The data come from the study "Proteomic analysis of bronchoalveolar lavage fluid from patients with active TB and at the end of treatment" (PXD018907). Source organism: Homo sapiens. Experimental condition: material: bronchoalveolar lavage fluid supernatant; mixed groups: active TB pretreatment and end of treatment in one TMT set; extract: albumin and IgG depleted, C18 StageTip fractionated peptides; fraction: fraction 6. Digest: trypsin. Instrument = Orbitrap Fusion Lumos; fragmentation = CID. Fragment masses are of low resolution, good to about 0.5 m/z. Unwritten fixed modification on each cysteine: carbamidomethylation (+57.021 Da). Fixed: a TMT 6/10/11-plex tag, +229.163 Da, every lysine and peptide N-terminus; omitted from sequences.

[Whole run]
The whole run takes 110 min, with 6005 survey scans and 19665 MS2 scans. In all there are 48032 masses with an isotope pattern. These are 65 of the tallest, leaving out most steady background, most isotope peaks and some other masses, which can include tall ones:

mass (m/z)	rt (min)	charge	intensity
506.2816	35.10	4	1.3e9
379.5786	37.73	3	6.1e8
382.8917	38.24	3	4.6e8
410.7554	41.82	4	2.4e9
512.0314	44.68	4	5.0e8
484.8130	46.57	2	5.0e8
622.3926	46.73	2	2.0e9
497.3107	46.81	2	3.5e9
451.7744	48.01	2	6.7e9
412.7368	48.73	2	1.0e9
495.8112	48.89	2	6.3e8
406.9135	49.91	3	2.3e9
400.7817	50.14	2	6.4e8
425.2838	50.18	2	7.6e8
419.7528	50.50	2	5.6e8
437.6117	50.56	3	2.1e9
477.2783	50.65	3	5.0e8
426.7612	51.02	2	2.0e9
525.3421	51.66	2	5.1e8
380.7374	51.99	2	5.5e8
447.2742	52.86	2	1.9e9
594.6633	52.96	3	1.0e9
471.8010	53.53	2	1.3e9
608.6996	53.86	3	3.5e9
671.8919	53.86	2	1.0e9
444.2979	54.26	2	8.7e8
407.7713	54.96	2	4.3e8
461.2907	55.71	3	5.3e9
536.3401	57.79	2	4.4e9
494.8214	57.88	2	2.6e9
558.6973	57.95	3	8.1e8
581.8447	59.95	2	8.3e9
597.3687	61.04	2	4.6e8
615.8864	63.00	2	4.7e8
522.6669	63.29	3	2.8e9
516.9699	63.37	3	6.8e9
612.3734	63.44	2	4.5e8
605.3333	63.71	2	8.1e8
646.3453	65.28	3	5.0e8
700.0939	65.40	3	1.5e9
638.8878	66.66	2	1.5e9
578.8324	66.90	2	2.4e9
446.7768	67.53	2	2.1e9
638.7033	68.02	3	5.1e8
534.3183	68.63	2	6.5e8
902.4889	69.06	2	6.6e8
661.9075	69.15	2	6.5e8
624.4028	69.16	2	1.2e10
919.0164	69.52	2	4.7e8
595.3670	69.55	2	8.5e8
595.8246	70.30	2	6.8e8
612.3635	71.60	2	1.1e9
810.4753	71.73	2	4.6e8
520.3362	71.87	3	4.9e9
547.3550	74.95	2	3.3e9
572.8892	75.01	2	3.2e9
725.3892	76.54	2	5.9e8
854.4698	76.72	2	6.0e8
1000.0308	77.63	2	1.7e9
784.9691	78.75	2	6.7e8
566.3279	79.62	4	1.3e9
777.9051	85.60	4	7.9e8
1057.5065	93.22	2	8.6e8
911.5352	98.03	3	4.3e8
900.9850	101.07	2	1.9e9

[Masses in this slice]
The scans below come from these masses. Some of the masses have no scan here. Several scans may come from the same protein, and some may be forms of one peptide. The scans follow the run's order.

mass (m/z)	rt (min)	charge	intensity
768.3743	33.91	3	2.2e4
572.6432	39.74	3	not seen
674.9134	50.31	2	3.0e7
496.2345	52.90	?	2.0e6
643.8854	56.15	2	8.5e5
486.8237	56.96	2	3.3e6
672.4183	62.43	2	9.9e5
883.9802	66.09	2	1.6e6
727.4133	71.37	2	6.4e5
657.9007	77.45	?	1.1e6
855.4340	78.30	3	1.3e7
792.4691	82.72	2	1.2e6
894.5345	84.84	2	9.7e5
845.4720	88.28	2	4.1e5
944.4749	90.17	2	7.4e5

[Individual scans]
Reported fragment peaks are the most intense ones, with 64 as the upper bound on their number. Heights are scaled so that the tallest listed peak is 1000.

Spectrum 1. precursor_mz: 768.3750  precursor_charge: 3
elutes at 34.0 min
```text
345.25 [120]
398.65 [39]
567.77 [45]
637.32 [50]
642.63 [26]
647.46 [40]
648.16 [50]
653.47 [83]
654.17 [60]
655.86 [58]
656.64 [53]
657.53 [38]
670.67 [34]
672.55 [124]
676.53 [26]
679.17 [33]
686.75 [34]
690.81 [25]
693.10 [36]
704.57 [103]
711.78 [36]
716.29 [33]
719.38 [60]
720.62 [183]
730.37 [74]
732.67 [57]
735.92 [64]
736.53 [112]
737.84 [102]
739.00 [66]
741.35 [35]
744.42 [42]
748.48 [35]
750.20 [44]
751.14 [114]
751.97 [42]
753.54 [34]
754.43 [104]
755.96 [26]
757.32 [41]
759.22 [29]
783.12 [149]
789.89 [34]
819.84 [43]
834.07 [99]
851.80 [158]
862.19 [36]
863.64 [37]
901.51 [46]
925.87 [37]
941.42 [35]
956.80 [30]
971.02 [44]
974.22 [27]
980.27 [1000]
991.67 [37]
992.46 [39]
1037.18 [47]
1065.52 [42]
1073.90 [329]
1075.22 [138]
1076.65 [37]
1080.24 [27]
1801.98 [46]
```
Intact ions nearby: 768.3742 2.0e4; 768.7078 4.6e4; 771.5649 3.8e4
Proposed sequence: DPCHGVTCRPQETCK [0.99]
Marked peaks: 637.32: y3 | 991.67: y6 | 754.43: y10^2 | 783.12: y11^2 | 851.80: y12^2 | 980.27: y14^2 | 345.25: b1 | 398.65: b5^2 | 834.07: b12^2 | 748.48: y4-18

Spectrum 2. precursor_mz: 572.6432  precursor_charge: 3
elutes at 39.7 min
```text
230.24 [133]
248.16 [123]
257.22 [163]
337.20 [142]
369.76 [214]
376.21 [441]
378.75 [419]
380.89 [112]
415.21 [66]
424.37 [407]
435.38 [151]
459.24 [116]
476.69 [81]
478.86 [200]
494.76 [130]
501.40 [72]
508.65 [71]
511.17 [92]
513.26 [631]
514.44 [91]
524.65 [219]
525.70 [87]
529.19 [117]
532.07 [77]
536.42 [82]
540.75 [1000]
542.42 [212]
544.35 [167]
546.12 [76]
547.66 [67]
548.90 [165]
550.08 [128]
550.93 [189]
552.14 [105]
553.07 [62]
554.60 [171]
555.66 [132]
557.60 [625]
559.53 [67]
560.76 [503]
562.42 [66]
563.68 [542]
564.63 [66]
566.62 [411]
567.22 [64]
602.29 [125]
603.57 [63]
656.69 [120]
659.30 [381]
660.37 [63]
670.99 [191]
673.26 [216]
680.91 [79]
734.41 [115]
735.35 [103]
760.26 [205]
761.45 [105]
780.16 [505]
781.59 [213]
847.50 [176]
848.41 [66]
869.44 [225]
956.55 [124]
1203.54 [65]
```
Proposed sequence: SSPTGPLSSCHK [0.99]
Marked peaks: 376.21: y1 | 513.26: y2 | 257.22: y2^2 | 673.26: y3 | 337.20: y3^2 | 760.26: y4 | 380.89: y4^2 | 847.50: y5 | 424.37: y5^2 | 529.19: y7^2 | 557.60: y8^2 | 656.69: y10^2 | 501.40: b3 | 602.29: b4 | 659.30: b5 | 378.75: b6^2 | 869.44: b7 | 435.38: b7^2 | 956.55: b8 | 478.86: b8^2 | 1203.54: b10 | 670.99: b11^2 | 548.90: y8-18^2 | 369.76: b6-18^2 | 566.62: p-18^3 | 514.44: y2 iso1 | 660.37: b5 iso1 | 761.45: y4 iso1 | 848.41: y5 iso1

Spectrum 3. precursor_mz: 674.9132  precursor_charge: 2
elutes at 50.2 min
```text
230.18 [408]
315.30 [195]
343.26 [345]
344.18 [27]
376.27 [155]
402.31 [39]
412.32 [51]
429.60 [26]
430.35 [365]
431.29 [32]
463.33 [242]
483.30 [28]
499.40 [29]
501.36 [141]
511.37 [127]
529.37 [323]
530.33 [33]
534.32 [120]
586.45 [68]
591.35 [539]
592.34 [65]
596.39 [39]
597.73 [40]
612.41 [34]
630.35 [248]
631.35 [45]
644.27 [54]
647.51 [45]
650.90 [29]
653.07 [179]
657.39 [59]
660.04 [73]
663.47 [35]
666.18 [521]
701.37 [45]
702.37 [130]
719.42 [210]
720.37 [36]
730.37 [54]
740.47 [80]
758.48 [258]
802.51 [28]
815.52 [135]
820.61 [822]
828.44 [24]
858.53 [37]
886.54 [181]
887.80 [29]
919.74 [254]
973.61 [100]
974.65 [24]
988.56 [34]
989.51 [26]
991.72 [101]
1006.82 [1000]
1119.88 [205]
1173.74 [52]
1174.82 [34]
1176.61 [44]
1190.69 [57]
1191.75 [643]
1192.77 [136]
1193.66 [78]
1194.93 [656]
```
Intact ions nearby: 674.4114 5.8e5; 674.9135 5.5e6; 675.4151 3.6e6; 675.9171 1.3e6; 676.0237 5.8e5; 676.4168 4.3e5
Proposed sequence: ISVTQGASK [0.99]
Marked peaks: 376.27: y1 | 463.33: y2 | 534.32: y3 | 591.35: y4 | 719.42: y5 | 820.61: y6 | 919.74: y7 | 1006.82: y8 | 343.26: b1 | 430.35: b2 | 529.37: b3 | 630.35: b4 | 758.48: b5 | 815.52: b6 | 886.54: b7 | 973.61: b8 | 701.37: y5-18 | 702.37: y5-17 | 802.51: y6-18 | 988.56: y8-18 | 412.32: b2-18 | 511.37: b3-18 | 612.41: b4-18 | 740.47: b5-18 | 315.30: a1 | 402.31: a2 | 501.36: a3 | 858.53: a7 | 666.18: p-18^2 | 431.29: b2 iso1 | 530.33: b3 iso1 | 592.34: y4 iso1 | 631.35: b4 iso1 | 720.37: y5 iso1 | 974.65: b8 iso1

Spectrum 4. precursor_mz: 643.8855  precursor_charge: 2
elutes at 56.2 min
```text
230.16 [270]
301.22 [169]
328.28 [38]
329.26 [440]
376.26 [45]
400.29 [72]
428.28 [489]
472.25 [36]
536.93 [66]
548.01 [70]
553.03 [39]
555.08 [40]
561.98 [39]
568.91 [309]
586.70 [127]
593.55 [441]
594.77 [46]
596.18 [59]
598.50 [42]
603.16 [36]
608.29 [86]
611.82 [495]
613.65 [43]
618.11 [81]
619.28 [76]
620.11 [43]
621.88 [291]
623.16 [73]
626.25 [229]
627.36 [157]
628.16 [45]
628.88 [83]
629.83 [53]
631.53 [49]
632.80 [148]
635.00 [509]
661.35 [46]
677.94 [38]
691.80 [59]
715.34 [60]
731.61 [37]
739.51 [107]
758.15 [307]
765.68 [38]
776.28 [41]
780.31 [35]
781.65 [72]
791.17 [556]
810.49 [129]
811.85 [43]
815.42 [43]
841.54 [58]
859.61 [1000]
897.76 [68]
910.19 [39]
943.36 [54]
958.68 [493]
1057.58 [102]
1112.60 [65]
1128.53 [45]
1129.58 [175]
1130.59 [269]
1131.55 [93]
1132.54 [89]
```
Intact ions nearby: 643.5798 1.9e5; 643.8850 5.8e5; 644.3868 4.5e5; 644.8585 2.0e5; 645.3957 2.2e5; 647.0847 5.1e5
Proposed sequence: VVPTLASQSR [0.99]
Marked peaks: 661.35: y6 | 859.61: y8 | 958.68: y9 | 329.26: b1 | 428.28: b2 | 626.25: b4 | 739.51: b5 | 810.49: b6 | 897.76: b7 | 1112.60: b9 | 841.54: y8-18 | 608.29: b4-18 | 301.22: a1 | 400.29: a2 | 598.50: a4 | 635.00: p-18^2

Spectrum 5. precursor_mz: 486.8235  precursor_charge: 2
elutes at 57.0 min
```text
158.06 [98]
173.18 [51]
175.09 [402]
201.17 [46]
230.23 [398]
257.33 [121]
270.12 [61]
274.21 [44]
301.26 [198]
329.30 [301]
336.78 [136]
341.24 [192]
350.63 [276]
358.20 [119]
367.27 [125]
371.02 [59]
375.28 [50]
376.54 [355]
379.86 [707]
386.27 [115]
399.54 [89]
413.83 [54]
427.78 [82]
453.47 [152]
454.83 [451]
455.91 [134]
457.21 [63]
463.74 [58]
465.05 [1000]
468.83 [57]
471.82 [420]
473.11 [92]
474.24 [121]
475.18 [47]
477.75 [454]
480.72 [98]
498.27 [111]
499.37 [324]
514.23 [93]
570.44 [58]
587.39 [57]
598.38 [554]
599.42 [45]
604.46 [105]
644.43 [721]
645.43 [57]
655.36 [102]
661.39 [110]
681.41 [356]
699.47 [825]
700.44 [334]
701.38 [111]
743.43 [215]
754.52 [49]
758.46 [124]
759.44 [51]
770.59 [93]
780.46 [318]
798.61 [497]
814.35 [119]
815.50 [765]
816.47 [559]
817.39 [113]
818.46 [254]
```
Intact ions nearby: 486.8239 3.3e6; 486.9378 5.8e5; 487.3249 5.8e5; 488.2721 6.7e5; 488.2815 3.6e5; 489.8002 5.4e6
Proposed sequence: VGLVTVR [0.99]
Marked peaks: 175.09: y1 | 274.21: y2 | 375.28: y3 | 474.24: y4 | 587.39: y5 | 644.43: y6 | 329.30: b1 | 386.27: b2 | 499.37: b3 | 598.38: b4 | 699.47: b5 | 798.61: b6 | 457.21: y4-17 | 301.26: a1 | 770.59: a6 | 358.20: a2 or y3-17 | 477.75: p-18^2 | 475.18: y4 iso1 | 599.42: b4 iso1 | 645.43: y6 iso1 | 700.44: b5 iso1

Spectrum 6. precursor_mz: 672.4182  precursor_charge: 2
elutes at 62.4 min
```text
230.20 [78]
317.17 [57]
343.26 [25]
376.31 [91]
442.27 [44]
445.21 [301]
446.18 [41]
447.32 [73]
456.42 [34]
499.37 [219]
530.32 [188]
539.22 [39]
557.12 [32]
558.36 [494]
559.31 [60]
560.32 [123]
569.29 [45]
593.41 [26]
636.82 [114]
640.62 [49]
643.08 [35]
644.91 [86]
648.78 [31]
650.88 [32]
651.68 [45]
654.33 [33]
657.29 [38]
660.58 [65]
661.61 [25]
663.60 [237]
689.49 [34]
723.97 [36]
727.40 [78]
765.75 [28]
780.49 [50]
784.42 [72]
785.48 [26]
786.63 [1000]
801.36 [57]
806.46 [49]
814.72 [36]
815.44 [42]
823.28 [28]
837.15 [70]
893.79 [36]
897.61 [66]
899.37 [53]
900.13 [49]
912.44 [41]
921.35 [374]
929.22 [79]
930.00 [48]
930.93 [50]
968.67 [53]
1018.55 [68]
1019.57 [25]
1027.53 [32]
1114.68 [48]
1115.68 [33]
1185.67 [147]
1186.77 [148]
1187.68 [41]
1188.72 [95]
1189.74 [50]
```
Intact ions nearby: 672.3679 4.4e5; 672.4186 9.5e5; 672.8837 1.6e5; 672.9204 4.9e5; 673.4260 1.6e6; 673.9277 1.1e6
Proposed sequence: SQIPELAK [0.99]
Marked peaks: 376.31: y1 | 447.32: y2 | 560.32: y3 | 689.49: y4 | 786.63: y5 | 317.17: b1 | 445.21: b2 | 558.36: b3 | 784.42: b5 | 897.61: b6 | 968.67: b7 | 530.32: a3 | 663.60: p-18^2 | 446.18: b2 iso1 | 559.31: b3 iso1 | 785.48: b5 iso1

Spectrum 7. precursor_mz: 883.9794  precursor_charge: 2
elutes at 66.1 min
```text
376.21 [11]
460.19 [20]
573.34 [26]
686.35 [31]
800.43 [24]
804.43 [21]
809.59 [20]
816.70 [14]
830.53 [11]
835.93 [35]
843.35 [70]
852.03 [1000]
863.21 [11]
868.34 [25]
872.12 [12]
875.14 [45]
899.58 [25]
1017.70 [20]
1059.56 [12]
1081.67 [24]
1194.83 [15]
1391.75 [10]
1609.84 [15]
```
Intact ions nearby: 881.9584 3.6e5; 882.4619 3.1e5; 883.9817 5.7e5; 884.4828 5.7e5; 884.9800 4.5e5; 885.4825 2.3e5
Proposed sequence: TELLNVCM[+15.9949]NAK [0.90]
Marked peaks: 376.21: y1 | 868.34: y5 | 1081.67: y7 | 460.19: b2 | 573.34: b3 | 686.35: b4 | 800.43: b5 | 899.58: b6 | 1059.56: b7 | 1391.75: b10 | 875.14: p-18^2

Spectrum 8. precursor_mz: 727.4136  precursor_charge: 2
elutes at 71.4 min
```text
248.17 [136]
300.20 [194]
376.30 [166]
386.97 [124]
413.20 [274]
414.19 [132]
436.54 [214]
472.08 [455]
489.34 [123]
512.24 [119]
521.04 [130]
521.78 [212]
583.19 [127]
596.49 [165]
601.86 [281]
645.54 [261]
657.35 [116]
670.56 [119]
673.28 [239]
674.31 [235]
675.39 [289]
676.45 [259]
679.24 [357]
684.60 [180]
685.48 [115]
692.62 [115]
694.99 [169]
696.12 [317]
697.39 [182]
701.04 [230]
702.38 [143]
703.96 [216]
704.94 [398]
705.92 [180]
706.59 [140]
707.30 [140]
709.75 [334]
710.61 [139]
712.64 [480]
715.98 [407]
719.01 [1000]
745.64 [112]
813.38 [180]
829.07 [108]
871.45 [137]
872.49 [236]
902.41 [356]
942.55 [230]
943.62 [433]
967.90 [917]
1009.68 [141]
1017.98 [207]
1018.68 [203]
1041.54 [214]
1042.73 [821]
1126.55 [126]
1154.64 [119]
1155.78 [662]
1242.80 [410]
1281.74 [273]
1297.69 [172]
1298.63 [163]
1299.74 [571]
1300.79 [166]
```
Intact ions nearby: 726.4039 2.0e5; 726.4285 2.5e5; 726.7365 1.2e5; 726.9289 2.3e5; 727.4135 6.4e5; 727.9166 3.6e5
Proposed sequence: VTASSPVAVLSGH [0.70]
Marked peaks: 300.20: y3 | 413.20: y4 | 512.24: y5 | 583.19: y6 | 675.39: b5 | 871.45: b7 | 942.55: b8 | 1041.54: b9 | 1154.64: b10 | 657.35: b5-18

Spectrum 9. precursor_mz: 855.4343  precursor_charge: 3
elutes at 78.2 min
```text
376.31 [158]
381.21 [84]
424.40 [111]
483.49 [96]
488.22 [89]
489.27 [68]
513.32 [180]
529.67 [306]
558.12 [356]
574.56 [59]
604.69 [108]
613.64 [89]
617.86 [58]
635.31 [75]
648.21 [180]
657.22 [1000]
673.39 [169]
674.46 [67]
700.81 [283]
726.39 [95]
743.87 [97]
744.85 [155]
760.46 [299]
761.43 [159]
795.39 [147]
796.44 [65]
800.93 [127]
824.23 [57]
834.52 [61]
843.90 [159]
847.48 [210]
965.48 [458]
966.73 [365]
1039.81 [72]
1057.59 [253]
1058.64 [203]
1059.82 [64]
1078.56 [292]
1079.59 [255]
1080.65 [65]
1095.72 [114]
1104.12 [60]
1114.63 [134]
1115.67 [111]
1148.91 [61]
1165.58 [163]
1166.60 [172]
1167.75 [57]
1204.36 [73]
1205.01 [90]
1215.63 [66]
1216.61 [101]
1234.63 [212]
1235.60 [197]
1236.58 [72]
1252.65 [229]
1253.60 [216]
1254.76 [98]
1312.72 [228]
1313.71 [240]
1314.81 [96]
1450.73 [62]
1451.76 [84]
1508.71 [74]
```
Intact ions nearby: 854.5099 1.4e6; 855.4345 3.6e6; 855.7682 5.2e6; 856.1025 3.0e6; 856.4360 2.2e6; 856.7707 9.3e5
Relative to scan 2, this peptide measures about 848.37 Da heavier. Recurring here: that scan's y1, y2, y3, y4, y5, y5^2 and y7^2. Shifted by that mass: scan 2's b4 to 1450.73 (b11 here).
Proposed sequence: EEFCGLLSSPTGPLSSCHK [0.99]
Marked peaks: 376.31: y1 | 513.32: y2 | 673.39: y3 | 760.46: y4 | 847.48: y5 | 424.40: y5^2 | 1057.59: y7 | 529.67: y7^2 | 1114.63: y8 | 558.12: y8^2 | 1215.63: y9 | 1312.72: y10 | 657.22: y10^2 | 700.81: y11^2 | 743.87: y12^2 | 488.22: b2 | 635.31: b3 | 795.39: b4 | 1078.56: b7 | 1165.58: b8 | 1252.65: b9 | 1450.73: b11 | 834.52: b5-18 | 1234.63: b9-18 | 617.86: b9-18^2 | 965.48: b6 or y16^2 | 674.46: y3 iso1 | 761.43: y4 iso1 | 796.44: b4 iso1 | 1058.64: y7 iso1 | 1115.67: y8 iso1 | 1235.60: b9-18 iso1 | 1253.60: b9 iso1

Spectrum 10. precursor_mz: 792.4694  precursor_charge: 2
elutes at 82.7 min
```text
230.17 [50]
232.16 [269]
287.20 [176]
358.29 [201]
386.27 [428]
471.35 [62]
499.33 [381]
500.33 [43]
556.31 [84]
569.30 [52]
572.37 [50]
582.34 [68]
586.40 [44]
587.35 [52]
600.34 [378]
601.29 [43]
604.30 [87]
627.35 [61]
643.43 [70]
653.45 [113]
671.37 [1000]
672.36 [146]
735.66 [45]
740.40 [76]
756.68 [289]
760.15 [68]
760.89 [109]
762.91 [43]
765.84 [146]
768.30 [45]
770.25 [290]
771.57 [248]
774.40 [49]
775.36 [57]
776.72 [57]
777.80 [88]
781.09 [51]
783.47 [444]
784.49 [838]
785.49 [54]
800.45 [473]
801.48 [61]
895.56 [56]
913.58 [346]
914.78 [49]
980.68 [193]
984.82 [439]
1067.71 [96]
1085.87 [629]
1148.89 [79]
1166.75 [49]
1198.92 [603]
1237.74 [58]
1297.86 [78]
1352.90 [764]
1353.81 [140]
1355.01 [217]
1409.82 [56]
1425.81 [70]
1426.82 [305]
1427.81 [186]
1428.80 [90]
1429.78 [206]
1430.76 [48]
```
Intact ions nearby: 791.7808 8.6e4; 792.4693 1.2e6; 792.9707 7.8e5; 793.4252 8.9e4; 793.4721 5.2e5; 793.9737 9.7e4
Proposed sequence: GVLTALPVSVADGR [0.99]
Marked peaks: 232.16: y2 | 604.30: y6 | 800.45: y8 | 913.58: y9 | 1198.92: y12 | 1297.86: y13 | 287.20: b1 | 386.27: b2 | 499.33: b3 | 600.34: b4 | 671.37: b5 | 784.49: b6 | 980.68: b8 | 1067.71: b9 | 1166.75: b10 | 1237.74: b11 | 1352.90: b12 | 1409.82: b13 | 586.40: y6-18 | 587.35: y6-17 | 895.56: y9-18 | 582.34: b4-18 | 653.45: b5-18 | 1148.89: b10-18 | 358.29: a2 | 471.35: a3 | 572.37: a4 | 643.43: a5 | 756.68: a6 | 783.47: p-18^2 | 601.29: b4 iso1 | 672.36: b5 iso1 | 785.49: b6 iso1 | 801.48: y8 iso1 | 1353.81: b12 iso1

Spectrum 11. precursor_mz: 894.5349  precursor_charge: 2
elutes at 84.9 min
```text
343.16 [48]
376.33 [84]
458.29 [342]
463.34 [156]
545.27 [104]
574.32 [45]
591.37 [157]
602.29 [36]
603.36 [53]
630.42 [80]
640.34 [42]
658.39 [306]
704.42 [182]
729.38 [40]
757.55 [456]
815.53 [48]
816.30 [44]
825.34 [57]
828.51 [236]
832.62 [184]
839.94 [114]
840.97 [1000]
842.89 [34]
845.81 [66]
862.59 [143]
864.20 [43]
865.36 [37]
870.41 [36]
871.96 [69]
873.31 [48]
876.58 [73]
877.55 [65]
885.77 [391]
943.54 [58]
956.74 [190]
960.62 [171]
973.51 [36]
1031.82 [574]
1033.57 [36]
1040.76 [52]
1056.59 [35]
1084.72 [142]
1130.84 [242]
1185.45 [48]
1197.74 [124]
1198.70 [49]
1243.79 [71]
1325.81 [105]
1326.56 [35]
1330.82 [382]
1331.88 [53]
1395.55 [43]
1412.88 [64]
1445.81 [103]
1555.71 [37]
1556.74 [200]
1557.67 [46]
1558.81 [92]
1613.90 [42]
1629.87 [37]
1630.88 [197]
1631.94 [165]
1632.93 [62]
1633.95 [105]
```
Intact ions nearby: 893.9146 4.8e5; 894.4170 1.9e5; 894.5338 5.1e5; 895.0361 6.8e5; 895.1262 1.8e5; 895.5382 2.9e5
Proposed sequence: LDSLVAQQLQSK [0.99]
Marked peaks: 376.33: y1 | 463.34: y2 | 591.37: y3 | 704.42: y4 | 832.62: y5 | 960.62: y6 | 1031.82: y7 | 1130.84: y8 | 1243.79: y9 | 1330.82: y10 | 1445.81: y11 | 343.16: b1 | 458.29: b2 | 545.27: b3 | 658.39: b4 | 757.55: b5 | 828.51: b6 | 956.74: b7 | 1084.72: b8 | 1197.74: b9 | 1325.81: b10 | 1412.88: b11 | 574.32: y3-17 | 815.53: y5-17 | 943.54: y6-17 | 640.34: b4-18 | 630.42: a4 | 1056.59: a8 | 885.77: p-18^2 | 1198.70: b9 iso1 | 1331.88: y10 iso1

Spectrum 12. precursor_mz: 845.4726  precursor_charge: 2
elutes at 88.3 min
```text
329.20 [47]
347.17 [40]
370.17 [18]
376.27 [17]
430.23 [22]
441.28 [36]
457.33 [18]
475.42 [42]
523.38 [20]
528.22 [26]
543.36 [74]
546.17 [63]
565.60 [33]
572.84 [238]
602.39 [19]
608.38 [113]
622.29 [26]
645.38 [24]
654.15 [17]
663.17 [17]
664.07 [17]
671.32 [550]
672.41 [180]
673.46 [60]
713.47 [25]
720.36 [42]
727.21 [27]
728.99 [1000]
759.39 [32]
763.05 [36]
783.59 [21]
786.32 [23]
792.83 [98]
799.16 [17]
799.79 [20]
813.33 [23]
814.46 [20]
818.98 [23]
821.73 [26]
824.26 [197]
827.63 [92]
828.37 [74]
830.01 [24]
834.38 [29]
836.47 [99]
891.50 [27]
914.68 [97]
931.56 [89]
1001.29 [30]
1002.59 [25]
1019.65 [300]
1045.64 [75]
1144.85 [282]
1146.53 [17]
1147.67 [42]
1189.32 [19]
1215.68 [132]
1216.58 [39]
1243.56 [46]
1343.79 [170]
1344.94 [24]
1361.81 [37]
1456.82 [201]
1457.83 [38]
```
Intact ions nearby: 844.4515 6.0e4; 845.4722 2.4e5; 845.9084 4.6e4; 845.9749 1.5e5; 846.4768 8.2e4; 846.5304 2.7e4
Proposed sequence: VTLQPYNVAQLQS [0.99]
Marked peaks: 347.17: y3 | 546.17: y5 | 645.38: y6 | 759.39: y7 | 1019.65: y9 | 1147.67: y10 | 1361.81: y12 | 430.23: b2 | 543.36: b3 | 671.32: b4 | 931.56: b6 | 1045.64: b7 | 1144.85: b8 | 1215.68: b9 | 1343.79: b10 | 1456.82: b11 | 528.22: y5-18 | 1002.59: y9-17 | 1243.56: y11-17 | 836.47: p-18^2 | 672.41: b4 iso1 | 1216.58: b9 iso1 | 1344.94: b10 iso1 | 1457.83: b11 iso1

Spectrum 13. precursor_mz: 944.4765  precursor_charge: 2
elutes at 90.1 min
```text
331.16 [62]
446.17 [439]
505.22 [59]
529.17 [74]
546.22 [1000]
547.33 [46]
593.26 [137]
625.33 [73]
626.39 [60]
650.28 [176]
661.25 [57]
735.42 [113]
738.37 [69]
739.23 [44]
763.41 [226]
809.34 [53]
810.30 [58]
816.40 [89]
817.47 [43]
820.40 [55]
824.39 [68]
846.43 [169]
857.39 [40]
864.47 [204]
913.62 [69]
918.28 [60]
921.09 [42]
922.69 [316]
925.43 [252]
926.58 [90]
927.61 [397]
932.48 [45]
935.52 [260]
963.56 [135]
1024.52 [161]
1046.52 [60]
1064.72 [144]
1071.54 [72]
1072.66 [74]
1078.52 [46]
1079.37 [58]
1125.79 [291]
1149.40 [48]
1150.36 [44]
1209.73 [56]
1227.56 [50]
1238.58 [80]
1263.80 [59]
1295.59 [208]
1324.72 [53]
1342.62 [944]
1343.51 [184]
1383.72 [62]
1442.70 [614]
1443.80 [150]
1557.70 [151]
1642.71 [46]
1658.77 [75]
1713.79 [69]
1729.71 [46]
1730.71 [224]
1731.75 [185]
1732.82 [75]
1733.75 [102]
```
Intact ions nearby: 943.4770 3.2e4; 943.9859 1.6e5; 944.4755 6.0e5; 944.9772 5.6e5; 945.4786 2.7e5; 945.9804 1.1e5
Proposed sequence: TDFGLTVTYDWNAR [0.99]
Marked peaks: 546.22: y4 | 661.25: y5 | 824.39: y6 | 925.43: y7 | 1024.52: y8 | 1238.58: y10 | 1295.59: y11 | 1442.70: y12 | 1557.70: y13 | 331.16: b1 | 446.17: b2 | 593.26: b3 | 650.28: b4 | 763.41: b5 | 864.47: b6 | 963.56: b7 | 1064.72: b8 | 1227.56: b9 | 1342.62: b10 | 1642.71: b12 | 1713.79: b13 | 529.17: y4-17 | 846.43: b6-18 | 1046.52: b8-18 | 1209.73: b9-18 | 1324.72: b10-18 | 735.42: a5 | 547.33: y4 iso1 | 926.58: y7 iso1 | 1343.51: b10 iso1 | 1443.80: y12 iso1

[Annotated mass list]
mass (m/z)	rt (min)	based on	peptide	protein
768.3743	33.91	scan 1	DPCHGVTCRPQETCK	FCGBP
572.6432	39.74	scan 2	SSPTGPLSSCHK	FCGBP
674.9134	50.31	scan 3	ISVTQGASK	FCGBP
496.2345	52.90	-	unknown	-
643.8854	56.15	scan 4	VVPTLASQSR	FCGBP
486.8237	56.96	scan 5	VGLVTVR	FCGBP
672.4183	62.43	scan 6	SQIPELAK	LIPA
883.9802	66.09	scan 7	TELLNVCM[+15.9949]NAK	FOLR1
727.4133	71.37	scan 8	VTASSPVAVLSGH (uncertain)	FCGBP, if the peptide is right
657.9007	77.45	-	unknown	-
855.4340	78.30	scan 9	EEFCGLLSSPTGPLSSCHK	FCGBP
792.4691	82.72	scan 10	GVLTALPVSVADGR	FCGBP
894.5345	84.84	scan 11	LDSLVAQQLQSK	FCGBP
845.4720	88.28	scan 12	VTLQPYNVAQLQS	FCGBP
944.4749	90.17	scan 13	TDFGLTVTYDWNAR	FCGBP

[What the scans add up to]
- Scans 1, 2, 3, 4, 5, 9, 10, 11, 12 and 13: 10 peptides of IgGFc-binding protein (FCGBP, Q9Y6R7). These scans cover residues 193-205, 253-262, 528-534, 973-986, 1051-1062, 1458-1476, 1643-1657 and 1758-1780 of its 5405 residues. Scan 8 may belong here too.